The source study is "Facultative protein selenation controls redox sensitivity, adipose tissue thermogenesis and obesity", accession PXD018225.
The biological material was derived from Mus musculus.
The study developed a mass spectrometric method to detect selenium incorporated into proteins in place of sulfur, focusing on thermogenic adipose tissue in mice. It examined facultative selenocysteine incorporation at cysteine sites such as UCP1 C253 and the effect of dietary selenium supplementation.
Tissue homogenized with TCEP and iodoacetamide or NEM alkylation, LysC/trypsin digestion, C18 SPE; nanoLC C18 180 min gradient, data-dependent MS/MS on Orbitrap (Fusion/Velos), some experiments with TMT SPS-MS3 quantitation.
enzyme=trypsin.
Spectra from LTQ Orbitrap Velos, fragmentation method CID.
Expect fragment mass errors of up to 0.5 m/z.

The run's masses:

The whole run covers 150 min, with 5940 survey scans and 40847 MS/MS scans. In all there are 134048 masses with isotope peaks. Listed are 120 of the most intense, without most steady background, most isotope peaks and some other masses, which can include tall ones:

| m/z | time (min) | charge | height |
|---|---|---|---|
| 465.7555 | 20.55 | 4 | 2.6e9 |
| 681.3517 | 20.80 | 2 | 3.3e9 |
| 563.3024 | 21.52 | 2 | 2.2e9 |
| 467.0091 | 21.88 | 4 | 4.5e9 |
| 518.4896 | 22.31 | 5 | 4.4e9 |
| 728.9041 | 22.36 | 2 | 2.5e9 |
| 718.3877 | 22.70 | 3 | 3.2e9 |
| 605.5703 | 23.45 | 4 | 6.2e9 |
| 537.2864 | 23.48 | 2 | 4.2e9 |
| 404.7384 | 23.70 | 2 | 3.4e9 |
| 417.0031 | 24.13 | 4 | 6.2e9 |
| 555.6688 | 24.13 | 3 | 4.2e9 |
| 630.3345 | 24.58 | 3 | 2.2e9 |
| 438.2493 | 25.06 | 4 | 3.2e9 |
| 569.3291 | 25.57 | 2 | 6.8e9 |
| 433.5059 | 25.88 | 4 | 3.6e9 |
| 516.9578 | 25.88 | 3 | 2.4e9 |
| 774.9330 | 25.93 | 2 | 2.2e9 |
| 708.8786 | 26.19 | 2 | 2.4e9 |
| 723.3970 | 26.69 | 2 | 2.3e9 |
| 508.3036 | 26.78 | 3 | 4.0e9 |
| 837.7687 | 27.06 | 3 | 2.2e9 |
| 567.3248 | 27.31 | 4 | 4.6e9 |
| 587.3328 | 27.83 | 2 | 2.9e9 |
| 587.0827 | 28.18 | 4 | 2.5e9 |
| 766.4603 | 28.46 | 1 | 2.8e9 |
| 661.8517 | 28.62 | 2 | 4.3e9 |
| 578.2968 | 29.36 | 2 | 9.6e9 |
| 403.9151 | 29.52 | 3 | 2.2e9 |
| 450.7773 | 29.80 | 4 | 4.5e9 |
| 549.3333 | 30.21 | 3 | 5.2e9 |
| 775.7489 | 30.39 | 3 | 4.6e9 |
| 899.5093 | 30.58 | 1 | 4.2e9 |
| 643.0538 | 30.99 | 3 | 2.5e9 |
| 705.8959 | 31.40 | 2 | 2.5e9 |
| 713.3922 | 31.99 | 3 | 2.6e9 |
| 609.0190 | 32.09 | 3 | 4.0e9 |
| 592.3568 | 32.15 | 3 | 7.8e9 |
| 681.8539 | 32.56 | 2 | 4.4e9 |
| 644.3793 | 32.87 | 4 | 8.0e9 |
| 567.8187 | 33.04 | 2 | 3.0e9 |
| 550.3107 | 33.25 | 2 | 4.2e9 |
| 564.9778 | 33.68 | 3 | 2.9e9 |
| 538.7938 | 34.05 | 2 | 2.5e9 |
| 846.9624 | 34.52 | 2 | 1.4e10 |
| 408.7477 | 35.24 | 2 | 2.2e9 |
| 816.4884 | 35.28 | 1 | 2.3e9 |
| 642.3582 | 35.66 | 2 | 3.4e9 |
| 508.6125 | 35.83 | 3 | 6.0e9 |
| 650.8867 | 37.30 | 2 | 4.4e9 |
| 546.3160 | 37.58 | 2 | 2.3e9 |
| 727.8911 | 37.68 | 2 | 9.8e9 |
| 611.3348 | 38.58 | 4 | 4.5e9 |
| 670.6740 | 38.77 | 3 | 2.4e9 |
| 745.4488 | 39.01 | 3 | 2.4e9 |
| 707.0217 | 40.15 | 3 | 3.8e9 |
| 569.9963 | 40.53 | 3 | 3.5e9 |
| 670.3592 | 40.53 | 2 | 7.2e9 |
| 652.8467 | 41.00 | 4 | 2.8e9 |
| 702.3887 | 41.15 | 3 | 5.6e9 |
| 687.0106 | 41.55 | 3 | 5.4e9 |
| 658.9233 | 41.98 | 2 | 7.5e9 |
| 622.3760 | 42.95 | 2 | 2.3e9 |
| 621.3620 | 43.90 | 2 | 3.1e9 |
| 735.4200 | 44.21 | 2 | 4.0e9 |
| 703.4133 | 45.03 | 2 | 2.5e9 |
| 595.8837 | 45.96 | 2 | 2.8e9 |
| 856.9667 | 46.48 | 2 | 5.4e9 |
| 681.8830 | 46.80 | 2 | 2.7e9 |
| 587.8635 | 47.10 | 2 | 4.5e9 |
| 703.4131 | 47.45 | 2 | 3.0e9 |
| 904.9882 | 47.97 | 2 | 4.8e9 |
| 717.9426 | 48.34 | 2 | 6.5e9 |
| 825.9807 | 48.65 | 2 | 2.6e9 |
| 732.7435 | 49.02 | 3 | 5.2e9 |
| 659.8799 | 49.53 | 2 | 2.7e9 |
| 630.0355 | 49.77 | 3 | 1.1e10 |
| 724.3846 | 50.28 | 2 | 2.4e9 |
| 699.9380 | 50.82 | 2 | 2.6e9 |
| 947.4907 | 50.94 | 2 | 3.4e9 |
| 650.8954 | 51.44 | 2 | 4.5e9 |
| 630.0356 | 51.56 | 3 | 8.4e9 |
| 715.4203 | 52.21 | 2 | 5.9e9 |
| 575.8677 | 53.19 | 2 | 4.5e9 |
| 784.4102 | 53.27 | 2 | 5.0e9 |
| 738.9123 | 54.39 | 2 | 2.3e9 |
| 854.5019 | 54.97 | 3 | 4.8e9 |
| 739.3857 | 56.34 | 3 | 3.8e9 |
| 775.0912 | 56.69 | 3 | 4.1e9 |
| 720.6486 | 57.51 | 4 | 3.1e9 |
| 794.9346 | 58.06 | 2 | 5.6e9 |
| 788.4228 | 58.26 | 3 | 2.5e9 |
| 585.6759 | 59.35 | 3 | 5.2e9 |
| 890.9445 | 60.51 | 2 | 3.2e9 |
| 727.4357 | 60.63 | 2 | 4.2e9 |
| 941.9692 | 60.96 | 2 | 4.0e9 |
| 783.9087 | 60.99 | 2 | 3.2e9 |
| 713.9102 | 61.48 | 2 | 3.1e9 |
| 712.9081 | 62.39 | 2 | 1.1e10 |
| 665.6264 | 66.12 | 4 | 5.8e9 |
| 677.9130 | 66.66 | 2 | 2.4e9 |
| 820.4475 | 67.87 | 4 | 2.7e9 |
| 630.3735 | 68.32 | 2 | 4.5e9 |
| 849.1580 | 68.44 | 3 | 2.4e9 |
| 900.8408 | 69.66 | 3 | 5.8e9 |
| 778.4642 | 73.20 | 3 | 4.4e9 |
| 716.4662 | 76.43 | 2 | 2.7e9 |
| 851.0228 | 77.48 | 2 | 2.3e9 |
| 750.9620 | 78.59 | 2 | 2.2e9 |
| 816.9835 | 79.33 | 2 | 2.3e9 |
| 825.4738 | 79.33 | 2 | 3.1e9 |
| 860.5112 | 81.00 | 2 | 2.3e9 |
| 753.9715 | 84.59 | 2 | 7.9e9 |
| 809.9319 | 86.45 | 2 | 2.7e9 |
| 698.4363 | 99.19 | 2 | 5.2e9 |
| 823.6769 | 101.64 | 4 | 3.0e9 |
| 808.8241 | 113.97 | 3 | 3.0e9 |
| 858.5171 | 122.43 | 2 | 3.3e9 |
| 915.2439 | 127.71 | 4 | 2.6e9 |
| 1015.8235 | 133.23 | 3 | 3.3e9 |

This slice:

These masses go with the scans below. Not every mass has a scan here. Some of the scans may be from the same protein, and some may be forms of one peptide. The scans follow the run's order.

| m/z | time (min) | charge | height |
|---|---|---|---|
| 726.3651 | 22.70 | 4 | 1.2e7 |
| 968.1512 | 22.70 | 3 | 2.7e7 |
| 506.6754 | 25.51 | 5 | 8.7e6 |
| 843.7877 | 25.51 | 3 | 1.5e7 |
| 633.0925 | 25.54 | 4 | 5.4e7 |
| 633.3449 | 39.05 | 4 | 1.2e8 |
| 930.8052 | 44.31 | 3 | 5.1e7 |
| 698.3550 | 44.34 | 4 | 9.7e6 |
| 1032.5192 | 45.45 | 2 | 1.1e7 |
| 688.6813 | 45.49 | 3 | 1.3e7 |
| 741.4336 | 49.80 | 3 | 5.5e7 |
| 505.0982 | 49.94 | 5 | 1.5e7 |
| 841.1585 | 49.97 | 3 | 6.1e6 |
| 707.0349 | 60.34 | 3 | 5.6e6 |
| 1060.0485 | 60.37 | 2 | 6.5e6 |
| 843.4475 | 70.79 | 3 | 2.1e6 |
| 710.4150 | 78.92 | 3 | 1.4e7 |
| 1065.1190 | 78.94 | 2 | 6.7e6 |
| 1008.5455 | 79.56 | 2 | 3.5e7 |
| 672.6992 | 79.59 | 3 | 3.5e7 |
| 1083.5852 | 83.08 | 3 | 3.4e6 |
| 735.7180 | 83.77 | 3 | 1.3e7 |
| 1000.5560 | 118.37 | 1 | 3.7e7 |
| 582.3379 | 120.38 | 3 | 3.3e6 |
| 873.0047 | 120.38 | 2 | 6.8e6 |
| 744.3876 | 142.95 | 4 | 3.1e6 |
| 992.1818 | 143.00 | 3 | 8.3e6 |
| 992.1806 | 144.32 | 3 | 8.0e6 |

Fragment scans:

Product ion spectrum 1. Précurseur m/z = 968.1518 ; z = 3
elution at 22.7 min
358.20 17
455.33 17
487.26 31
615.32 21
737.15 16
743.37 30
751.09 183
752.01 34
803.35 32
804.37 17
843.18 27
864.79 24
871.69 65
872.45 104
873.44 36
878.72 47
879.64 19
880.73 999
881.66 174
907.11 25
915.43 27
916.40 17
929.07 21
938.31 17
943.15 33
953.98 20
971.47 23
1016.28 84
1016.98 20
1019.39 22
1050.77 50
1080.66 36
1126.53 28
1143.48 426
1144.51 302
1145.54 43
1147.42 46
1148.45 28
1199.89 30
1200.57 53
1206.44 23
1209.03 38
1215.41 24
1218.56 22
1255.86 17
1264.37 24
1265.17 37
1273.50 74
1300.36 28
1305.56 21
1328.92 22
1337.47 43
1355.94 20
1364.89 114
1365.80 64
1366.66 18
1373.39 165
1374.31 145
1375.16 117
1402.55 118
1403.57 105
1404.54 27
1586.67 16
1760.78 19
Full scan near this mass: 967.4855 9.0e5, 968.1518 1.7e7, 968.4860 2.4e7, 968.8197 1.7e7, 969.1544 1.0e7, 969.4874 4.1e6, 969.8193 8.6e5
Labelled peaks:
b1: 358.20
b2: 487.26
b3: 615.32
b4: 743.37
b9++: 751.09
y6: 803.35
y6 iso1: 804.37
b5: 872.45
b5 iso1: 873.44
b12++: 878.72
y14++: 880.73
b13++: 907.11
y7-NH3: 915.43
y7-NH3 iso1: 916.40
y15-H2O++: 929.07
b6: 971.47
y17++: 1016.28
y8: 1019.39
b16++: 1050.77
y18++: 1080.66
b8-NH3: 1126.53
b8: 1143.48
y10: 1147.42
y10 iso1: 1148.45
y11: 1218.56
b20++: 1300.36
y12: 1305.56
b21++: 1364.89
y13: 1402.55
y13 iso1: 1403.57
Sequences that fit:
#1 [+229.1629]-QEQQEVGDK[+229.1629]PSAGASEC[+125.0477]TVAER (0.99)

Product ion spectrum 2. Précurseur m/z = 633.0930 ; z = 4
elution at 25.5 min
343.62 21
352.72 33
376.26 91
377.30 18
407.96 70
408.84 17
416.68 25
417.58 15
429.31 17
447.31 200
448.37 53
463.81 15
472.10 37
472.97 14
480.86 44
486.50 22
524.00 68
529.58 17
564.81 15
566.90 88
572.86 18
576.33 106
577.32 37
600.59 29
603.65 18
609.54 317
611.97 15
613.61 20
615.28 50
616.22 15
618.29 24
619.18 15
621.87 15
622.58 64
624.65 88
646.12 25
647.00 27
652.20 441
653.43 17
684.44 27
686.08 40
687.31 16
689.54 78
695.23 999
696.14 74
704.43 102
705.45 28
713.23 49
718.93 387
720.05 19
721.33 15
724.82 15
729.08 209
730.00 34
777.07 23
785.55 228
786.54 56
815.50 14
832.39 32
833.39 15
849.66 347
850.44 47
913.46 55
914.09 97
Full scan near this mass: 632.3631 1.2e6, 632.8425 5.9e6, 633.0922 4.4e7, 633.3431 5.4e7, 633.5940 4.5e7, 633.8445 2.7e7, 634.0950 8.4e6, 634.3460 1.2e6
Labelled peaks:
y1: 376.26
y1 iso1: 377.30
y2: 447.31
y2 iso1: 448.37
b14+++: 566.90
y3: 576.33
y3 iso1: 577.32
b15+++: 609.54
b16+++: 652.20
b17+++: 695.23
y4: 704.43
y4 iso1: 705.45
b18+++: 718.93
b12++: 729.08
b13++: 785.55
y5: 832.39
y5 iso1: 833.39
b14++: 849.66
b15++: 913.46
Sequences that fit:
#1 [+229.1629]-APHNAHAEAAAWLQQQEAK[+229.1629] (0.99)

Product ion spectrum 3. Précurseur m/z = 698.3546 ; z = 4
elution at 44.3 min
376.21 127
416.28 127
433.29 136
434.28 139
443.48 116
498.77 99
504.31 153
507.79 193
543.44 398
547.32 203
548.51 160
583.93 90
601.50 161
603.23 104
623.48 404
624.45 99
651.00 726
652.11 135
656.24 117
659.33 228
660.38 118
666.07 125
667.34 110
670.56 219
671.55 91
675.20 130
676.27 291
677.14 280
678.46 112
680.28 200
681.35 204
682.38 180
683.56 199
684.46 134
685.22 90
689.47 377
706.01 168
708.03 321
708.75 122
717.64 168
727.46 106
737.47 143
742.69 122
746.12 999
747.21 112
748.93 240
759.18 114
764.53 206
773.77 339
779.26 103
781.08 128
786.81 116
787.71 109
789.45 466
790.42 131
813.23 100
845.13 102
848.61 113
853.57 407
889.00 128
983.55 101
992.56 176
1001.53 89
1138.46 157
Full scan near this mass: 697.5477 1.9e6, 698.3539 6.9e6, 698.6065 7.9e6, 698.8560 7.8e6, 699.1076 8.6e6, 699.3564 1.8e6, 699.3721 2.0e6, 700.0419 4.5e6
Labelled peaks:
y1: 376.21
b2: 416.28
y2: 433.29
b9++: 543.44
y3: 547.32
y9++: 623.48
b11++: 651.00
y4-NH3: 659.33
y4-NH3 iso1: 660.38
y4: 676.27
b13++: 708.03
y11++: 717.64
b5: 727.46
y12++: 746.12
b14++: 773.77
y5: 789.45
y5 iso1: 790.42
y14++: 853.57
y15++: 889.00
b18++ or y7-H2O: 1001.53
Sequences that fit:
#1 [+229.1629]-SVPVDSAEAQSGGMPEETLENGK[+229.1629] (0.99)

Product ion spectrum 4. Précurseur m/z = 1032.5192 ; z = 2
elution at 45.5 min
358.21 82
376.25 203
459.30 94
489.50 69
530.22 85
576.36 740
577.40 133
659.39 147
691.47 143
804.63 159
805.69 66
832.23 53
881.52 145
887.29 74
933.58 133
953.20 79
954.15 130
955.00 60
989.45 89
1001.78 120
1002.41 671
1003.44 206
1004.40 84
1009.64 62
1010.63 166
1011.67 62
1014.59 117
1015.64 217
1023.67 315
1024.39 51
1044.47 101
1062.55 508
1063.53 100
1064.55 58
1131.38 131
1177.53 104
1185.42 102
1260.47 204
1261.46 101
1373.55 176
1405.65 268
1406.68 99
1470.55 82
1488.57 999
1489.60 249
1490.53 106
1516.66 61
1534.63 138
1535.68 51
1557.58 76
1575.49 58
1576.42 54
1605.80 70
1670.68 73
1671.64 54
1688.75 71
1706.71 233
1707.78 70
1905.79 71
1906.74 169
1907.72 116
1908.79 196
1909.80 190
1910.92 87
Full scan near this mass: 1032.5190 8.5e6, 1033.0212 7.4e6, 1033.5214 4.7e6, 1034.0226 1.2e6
Labelled peaks:
b1: 358.21
y1: 376.25
b2: 459.30
y2: 489.50
b3: 530.22
y3: 576.36
y3 iso1: 577.40
b4: 659.39
y4: 691.47
y5: 804.63
y5 iso1: 805.69
b5: 887.29
y6: 933.58
b6: 1002.41
b6 iso1: 1003.44
p-H2O++: 1023.67
y7-H2O: 1044.47
y7: 1062.55
y7 iso1: 1063.53
b7: 1131.38
y8: 1177.53
b8: 1260.47
b8 iso1: 1261.46
b9: 1373.55
y9: 1405.65
y9 iso1: 1406.68
b10-H2O: 1470.55
b10: 1488.57
b10 iso1: 1489.60
y10-H2O: 1516.66
y10: 1534.63
y10 iso1: 1535.68
b11-H2O: 1557.58
b11: 1575.49
b11 iso1: 1576.42
y11: 1605.80
b12-H2O: 1670.68
y12: 1706.71
y12 iso1: 1707.78
Sequences that fit:
#1 [+229.1629]-QTAEC[+125.0477]DEEIDSLK[+229.1629] (0.99)

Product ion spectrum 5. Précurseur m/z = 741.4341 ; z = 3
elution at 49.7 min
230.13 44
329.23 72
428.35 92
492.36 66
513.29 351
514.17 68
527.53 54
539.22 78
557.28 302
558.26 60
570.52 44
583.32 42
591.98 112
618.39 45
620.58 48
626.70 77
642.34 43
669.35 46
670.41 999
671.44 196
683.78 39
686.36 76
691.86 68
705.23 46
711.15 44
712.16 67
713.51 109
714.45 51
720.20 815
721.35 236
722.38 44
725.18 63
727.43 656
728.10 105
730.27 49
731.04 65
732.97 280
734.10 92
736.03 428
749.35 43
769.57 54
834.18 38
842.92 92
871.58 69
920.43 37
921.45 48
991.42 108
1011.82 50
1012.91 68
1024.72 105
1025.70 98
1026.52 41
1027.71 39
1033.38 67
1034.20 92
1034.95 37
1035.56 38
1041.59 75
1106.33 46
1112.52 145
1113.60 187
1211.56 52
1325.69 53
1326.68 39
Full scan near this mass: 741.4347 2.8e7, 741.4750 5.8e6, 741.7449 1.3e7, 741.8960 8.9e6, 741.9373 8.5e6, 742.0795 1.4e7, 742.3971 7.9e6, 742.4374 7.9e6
Labelled peaks: no assignments
Sequences that fit: unassigned

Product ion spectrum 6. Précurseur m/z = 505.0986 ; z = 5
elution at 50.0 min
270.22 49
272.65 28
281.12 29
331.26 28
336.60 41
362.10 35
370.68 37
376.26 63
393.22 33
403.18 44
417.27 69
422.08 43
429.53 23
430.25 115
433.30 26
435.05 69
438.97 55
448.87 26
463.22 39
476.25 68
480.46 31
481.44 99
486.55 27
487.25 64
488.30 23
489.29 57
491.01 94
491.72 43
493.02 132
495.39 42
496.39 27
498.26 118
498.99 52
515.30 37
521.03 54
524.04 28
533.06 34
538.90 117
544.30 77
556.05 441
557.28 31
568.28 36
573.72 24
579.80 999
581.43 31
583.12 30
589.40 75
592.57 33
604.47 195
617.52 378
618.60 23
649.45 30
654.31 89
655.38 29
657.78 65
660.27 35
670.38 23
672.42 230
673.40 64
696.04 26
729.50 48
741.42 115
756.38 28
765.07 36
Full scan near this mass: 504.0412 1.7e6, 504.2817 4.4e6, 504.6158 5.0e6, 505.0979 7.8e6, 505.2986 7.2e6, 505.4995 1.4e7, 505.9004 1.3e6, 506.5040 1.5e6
Labelled peaks:
b1: 331.26
y1: 376.26
b2: 430.25
y4++: 481.44
y2: 489.29
y5++: 538.90
b3: 544.30
y10+++: 556.05
y11+++: 579.80
y3 or y6++: 604.47
y12+++: 617.52
b4-H2O or y13-H2O+++: 654.31
b4: 672.42
b4 iso1: 673.40
Sequences that fit:
#1 [+229.1629]-TVNQLAHALHMDK[+229.1629]DLK[+229.1629] (0.99)

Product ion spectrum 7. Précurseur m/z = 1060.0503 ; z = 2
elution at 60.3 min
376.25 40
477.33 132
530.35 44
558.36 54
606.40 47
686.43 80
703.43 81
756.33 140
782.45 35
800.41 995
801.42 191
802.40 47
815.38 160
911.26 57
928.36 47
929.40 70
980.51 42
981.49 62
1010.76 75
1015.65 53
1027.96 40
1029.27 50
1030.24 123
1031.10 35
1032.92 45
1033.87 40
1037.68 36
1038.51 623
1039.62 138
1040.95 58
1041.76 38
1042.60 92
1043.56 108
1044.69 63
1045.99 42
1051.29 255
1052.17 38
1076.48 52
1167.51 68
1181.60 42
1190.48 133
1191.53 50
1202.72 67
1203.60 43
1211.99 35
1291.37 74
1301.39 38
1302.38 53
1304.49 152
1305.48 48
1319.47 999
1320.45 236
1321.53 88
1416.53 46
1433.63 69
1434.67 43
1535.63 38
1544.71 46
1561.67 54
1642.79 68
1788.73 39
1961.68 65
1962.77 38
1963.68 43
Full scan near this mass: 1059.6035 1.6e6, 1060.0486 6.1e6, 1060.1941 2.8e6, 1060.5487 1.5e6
Labelled peaks:
y1: 376.25
y2: 477.33
a3: 530.35
b3: 558.36
y3: 606.40
y4: 703.43
y5-H2O: 782.45
y5: 800.41
y5 iso1: 801.42
b5: 815.38
y6: 929.40
b6: 1043.56
b6 iso1: 1044.69
p-H2O++: 1051.29
y7: 1076.48
b7: 1190.48
b7 iso1: 1191.53
y8: 1304.49
y8 iso1: 1305.48
b8: 1319.47
b8 iso1: 1320.45
y9: 1433.63
y9 iso1: 1434.67
y10-NH3: 1544.71
y10: 1561.67
b11: 1642.79
y12: 1788.73
Sequences that fit:
#1 [+229.1629]-TNLQEC[+125.0477]FEPPETK[+229.1629] (0.99)

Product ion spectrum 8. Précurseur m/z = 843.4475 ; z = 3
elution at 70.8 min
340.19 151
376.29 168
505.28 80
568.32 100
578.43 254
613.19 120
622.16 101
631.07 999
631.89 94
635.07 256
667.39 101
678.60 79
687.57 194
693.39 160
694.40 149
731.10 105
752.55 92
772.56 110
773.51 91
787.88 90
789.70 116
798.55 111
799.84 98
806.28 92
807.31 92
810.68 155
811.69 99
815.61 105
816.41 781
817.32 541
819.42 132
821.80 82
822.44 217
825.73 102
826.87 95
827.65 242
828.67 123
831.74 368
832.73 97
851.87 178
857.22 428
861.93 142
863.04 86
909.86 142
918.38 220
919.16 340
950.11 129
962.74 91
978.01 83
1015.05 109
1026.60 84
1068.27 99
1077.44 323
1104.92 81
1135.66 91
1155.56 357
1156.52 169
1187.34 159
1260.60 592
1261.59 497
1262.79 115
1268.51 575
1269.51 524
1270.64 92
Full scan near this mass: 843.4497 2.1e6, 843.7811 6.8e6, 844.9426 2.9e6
Labelled peaks:
y1: 376.29
y2: 505.28
b9++: 578.43
y9++: 631.07
b10++: 635.07
y10-H2O++: 678.60
y10++: 687.57
y4: 693.39
b6: 816.41
y13++: 857.22
b14++: 861.93
b15++: 918.38
b8: 1026.60
b18++: 1077.44
b9: 1155.56
b9 iso1: 1156.52
y9: 1260.60
y9 iso1: 1261.59
b10: 1268.51
b10 iso1: 1269.51
Sequences that fit:
#1 [+229.1629]-DADGEVPLEIPDNQLSTEK[+229.1629] (0.90)

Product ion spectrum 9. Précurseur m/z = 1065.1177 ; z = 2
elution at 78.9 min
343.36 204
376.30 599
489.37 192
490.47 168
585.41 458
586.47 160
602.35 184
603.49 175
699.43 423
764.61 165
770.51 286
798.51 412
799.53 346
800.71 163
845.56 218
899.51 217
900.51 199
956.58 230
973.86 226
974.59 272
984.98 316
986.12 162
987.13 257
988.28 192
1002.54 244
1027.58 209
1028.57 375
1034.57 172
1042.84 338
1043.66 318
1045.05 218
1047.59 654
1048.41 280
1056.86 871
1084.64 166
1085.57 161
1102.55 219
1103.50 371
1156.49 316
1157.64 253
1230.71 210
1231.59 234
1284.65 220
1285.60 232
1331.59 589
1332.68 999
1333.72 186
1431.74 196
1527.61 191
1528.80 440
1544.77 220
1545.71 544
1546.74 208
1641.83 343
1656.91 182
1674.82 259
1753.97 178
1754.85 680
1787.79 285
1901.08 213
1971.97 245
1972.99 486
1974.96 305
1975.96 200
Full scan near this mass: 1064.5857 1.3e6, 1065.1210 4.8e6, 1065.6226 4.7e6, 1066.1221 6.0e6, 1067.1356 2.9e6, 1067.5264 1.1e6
Labelled peaks:
b1: 343.36
y1: 376.30
y2: 489.37
b3: 585.41
b3 iso1: 586.47
y3: 602.35
b4: 699.43
a5: 770.51
b5: 798.51
y5: 845.56
b6: 899.51
y6-NH3: 956.58
b7: 1027.58
y7-H2O: 1084.64
y7: 1102.55
y8: 1230.71
b9: 1284.65
y9: 1331.59
y11: 1544.77
y12-NH3: 1656.91
b13: 1753.97
Sequences that fit:
#1 [+229.1629]-LLENVTQEQNELLK[+229.1629] (0.99)

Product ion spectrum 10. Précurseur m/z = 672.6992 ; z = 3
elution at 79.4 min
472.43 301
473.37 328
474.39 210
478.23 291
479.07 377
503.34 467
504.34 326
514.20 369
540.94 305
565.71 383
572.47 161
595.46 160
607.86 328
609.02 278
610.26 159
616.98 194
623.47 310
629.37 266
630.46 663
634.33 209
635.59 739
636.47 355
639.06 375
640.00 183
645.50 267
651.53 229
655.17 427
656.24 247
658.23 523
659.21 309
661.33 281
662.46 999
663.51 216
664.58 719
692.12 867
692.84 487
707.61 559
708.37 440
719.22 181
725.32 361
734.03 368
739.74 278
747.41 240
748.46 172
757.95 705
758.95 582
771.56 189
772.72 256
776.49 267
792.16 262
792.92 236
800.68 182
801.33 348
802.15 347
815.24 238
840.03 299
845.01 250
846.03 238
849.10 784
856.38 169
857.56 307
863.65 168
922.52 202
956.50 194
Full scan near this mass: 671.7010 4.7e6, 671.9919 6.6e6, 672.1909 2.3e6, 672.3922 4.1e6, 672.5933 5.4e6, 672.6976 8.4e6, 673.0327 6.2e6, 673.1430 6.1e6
Labelled peaks:
y4: 503.34
y5: 634.33
b9++: 635.59
b10++: 692.12
y6: 747.41
b5: 856.38
b13++: 857.56
Sequences that fit:
#1 [+229.1629]-QLQEQVAQDLMSLQR (0.90)

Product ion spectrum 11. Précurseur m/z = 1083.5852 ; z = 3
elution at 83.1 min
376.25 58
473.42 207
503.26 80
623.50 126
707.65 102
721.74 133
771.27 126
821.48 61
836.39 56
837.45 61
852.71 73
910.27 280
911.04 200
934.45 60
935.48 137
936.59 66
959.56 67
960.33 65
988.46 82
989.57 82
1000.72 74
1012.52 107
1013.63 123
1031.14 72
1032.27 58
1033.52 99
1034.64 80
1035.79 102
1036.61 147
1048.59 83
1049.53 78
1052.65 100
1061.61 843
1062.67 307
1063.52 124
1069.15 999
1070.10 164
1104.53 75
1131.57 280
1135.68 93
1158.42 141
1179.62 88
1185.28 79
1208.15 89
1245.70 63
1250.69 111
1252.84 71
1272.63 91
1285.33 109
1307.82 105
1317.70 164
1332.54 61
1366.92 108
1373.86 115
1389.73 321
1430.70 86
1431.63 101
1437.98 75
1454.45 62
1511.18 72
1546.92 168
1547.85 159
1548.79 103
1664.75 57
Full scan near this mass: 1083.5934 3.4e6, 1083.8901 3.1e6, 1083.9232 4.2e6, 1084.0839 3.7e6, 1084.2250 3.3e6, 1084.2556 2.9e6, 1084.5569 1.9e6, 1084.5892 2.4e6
Labelled peaks:
y1: 376.25
b7++: 623.50
b9++: 721.74
b10++: 771.27
b11++: 852.71
b12++: 910.27
b13++: 959.56
y6: 988.46
b15++: 1131.57
b7: 1245.70
b18-H2O++: 1307.82
y9: 1430.70
Sequences that fit:
#1 [+229.1629]-IESELSK[+229.1629]PVVYDVC[+125.0477]DNQEIQK[+229.1629] (0.90)

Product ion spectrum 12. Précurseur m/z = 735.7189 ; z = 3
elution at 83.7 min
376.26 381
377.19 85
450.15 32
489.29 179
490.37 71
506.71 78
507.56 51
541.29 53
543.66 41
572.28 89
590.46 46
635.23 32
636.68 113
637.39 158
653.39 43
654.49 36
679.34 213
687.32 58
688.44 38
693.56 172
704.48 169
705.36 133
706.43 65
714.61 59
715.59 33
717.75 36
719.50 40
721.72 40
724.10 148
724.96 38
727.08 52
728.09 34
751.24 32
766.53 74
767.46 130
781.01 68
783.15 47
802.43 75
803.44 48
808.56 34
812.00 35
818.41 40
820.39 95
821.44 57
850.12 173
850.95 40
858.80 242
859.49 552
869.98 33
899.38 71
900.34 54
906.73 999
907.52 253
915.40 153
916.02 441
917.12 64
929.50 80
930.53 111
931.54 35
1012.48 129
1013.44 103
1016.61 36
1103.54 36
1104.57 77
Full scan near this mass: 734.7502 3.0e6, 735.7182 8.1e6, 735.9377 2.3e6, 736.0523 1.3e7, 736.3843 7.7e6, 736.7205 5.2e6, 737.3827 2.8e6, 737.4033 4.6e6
Labelled peaks:
y1: 376.26
y1 iso1: 377.19
y2: 489.29
y2 iso1: 490.37
b7++: 506.71
b8++ or y3-H2O: 572.28
y3: 590.46
b9++: 636.68
y4-H2O: 687.32
b10++: 693.56
y4: 705.36
y4 iso1: 706.43
y5-H2O: 802.43
y5: 820.39
y5 iso1: 821.44
b13-H2O++: 850.12
b13++: 858.80
b6: 899.38
b14-H2O++: 906.73
b14++ or y6-H2O: 915.40
b7: 1012.48
b7 iso1: 1013.44
Sequences that fit:
#1 [+229.1629]-C[+125.0477]GNQAAIMELDDTLK[+229.1629] (0.99)

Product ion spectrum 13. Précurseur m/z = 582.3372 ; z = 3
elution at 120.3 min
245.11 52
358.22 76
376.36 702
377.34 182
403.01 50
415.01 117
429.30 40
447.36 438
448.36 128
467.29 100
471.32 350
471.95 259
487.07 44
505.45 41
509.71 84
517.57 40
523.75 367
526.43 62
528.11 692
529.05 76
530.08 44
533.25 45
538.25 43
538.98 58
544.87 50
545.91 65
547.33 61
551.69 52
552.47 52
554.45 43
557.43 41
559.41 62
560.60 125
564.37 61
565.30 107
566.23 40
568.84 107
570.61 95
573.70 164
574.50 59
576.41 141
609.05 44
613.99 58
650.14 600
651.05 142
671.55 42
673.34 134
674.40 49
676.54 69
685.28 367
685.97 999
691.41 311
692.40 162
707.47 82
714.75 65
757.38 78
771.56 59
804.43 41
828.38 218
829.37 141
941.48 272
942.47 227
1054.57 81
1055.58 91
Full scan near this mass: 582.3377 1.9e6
Labelled peaks:
y1: 376.36
y1 iso1: 377.34
y5++: 403.01
b5++: 415.01
y2-H2O: 429.30
y2: 447.36
y2 iso1: 448.36
b6++: 471.32
b7++: 528.11
y3-NH3: 559.41
y3: 576.41
b9++: 650.14
y4-H2O: 673.34
b10-H2O++: 676.54
b10++: 685.28
y4: 691.41
y4 iso1: 692.40
b4: 757.38
y5: 804.43
b5: 828.38
b5 iso1: 829.37
b6: 941.48
b7: 1054.57
Sequences that fit:
#1 [+229.1629]-C[+125.0477]SVLALLDEAK[+229.1629] (0.99)

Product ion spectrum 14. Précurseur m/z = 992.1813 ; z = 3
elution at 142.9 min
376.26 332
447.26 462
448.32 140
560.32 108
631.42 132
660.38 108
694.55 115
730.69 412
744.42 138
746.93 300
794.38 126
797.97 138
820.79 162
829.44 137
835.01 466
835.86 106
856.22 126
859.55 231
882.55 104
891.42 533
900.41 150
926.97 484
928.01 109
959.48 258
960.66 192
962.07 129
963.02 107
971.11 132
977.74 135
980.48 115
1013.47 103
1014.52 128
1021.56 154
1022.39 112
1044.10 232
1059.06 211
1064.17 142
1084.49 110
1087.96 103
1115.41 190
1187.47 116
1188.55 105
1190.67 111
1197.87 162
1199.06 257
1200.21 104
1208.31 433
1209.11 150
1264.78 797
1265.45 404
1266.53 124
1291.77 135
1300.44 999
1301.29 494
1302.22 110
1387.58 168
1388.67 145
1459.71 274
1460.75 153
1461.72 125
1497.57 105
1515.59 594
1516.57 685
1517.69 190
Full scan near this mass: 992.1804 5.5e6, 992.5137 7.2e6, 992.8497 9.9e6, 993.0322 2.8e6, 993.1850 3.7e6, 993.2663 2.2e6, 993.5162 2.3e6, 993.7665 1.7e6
Labelled peaks:
y1: 376.26
y2: 447.26
y2 iso1: 448.32
y3: 560.32
y4: 631.42
b4: 660.38
y12++: 730.69
y13++: 794.38
b12-H2O++: 797.97
y6: 859.55
b7: 959.48
b7 iso1: 960.66
b8: 1187.47
b8 iso1: 1188.55
b20-H2O++: 1199.06
b20++: 1208.31
b21++: 1264.78
b22++ or b9: 1300.44
b10: 1387.58
b10 iso1: 1388.67
y12: 1459.71
y12 iso1: 1460.75
b11: 1515.59
b11 iso1: 1516.57
Sequences that fit:
#1 [+229.1629]-TEAEEGLC[+125.0477]LSQPSMDGILDAIAK[+229.1629] (0.99)

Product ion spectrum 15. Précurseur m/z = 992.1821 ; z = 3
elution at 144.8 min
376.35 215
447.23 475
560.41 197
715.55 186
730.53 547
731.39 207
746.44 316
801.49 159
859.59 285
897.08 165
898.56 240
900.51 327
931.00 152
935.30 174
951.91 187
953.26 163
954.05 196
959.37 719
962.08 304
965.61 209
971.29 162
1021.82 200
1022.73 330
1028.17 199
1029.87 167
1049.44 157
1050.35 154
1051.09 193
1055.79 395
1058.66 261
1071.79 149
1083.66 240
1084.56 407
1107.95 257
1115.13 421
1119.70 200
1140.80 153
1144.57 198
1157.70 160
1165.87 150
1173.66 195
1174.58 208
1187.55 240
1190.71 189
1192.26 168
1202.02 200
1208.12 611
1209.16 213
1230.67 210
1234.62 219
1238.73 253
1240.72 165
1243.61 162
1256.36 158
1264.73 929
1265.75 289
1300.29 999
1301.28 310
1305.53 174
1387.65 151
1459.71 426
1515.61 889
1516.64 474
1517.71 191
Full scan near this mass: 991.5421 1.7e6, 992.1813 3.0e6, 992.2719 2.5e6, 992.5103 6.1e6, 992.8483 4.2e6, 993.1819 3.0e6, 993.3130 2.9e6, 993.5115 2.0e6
The same precursor as scan 14, but 2 min later. The peaks in common include scan 14's b11, b20++, b21++, y2, y3, y6, y12 and y12++.
Labelled peaks:
y2: 447.23
y3: 560.41
y12++: 730.53
y5: 746.44
y6: 859.59
b7: 959.37
b17-H2O++: 1049.44
b17++: 1058.66
b18++: 1115.13
y9: 1144.57
b8: 1187.55
b20++: 1208.12
b21++: 1264.73
b22++: 1300.29
b10: 1387.65
y12: 1459.71
b11: 1515.61
b11 iso1: 1516.64
Sequences that fit:
#1 [+229.1629]-TEAEEGLC[+125.0477]LSQPSMDGILDAIAK[+229.1629] (0.99)

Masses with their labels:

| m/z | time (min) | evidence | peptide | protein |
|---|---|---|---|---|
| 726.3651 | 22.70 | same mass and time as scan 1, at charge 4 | [+229.1629]-QEQQEVGDK[+229.1629]PSAGASEC[+125.0477]TVAER | Syne2 |
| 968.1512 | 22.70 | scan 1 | [+229.1629]-QEQQEVGDK[+229.1629]PSAGASEC[+125.0477]TVAER | Syne2 |
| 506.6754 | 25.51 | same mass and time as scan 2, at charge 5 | [+229.1629]-APHNAHAEAAAWLQQQEAK[+229.1629] | Syne2 |
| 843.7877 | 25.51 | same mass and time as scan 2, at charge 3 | [+229.1629]-APHNAHAEAAAWLQQQEAK[+229.1629] | Syne2 |
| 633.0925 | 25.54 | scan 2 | [+229.1629]-APHNAHAEAAAWLQQQEAK[+229.1629] | Syne2 |
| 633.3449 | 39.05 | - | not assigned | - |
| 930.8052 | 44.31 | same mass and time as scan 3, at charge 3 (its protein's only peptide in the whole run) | [+229.1629]-SVPVDSAEAQSGGMPEETLENGK[+229.1629] | Ddx18 (rests on one peptide) |
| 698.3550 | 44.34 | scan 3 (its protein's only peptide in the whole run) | [+229.1629]-SVPVDSAEAQSGGMPEETLENGK[+229.1629] | Ddx18 (rests on one peptide) |
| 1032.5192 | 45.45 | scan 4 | [+229.1629]-QTAEC[+125.0477]DEEIDSLK[+229.1629] | Syne2 |
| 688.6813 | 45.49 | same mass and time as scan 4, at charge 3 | [+229.1629]-QTAEC[+125.0477]DEEIDSLK[+229.1629] | Syne2 |
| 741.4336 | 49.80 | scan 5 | not assigned | - |
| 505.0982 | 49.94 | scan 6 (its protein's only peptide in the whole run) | [+229.1629]-TVNQLAHALHMDK[+229.1629]DLK[+229.1629] | Mfn1 (rests on one peptide) |
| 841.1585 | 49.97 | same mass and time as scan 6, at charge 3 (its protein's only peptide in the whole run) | [+229.1629]-TVNQLAHALHMDK[+229.1629]DLK[+229.1629] | Mfn1 (rests on one peptide) |
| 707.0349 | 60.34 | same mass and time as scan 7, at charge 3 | [+229.1629]-TNLQEC[+125.0477]FEPPETK[+229.1629] | Syne2 |
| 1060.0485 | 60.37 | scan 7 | [+229.1629]-TNLQEC[+125.0477]FEPPETK[+229.1629] | Syne2 |
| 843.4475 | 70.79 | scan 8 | [+229.1629]-DADGEVPLEIPDNQLSTEK[+229.1629] | Syne2 |
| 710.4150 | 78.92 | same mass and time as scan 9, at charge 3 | [+229.1629]-LLENVTQEQNELLK[+229.1629] | Syne2 |
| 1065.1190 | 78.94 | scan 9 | [+229.1629]-LLENVTQEQNELLK[+229.1629] | Syne2 |
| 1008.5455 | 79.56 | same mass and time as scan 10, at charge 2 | [+229.1629]-QLQEQVAQDLMSLQR | Syne2 |
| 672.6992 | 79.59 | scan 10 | [+229.1629]-QLQEQVAQDLMSLQR | Syne2 |
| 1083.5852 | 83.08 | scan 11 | [+229.1629]-IESELSK[+229.1629]PVVYDVC[+125.0477]DNQEIQK[+229.1629] | Syne2 |
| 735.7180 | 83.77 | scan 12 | [+229.1629]-C[+125.0477]GNQAAIMELDDTLK[+229.1629] | Ppp2ca (or a close relative) |
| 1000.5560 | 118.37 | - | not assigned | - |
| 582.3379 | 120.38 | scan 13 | [+229.1629]-C[+125.0477]SVLALLDEAK[+229.1629] | Syne2 |
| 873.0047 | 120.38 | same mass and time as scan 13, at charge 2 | [+229.1629]-C[+125.0477]SVLALLDEAK[+229.1629] | Syne2 |
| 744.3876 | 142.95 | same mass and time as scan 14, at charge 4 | [+229.1629]-TEAEEGLC[+125.0477]LSQPSMDGILDAIAK[+229.1629] | Exoc3 |
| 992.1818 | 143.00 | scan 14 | [+229.1629]-TEAEEGLC[+125.0477]LSQPSMDGILDAIAK[+229.1629] | Exoc3 |
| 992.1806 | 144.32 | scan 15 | [+229.1629]-TEAEEGLC[+125.0477]LSQPSMDGILDAIAK[+229.1629] | Exoc3 |

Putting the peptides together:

- Scans 1, 2, 4, 7, 8, 9, 10, 11 and 13: 9 peptides of Nesprin-2 (Syne2, Q6ZWQ0). These scans cover residues 491-501, 1059-1077, 1846-1858, 3969-3982, 3987-3999, 4063-4084, 5375-5393, 6028-6048 and 6740-6754 of its 6874 residues.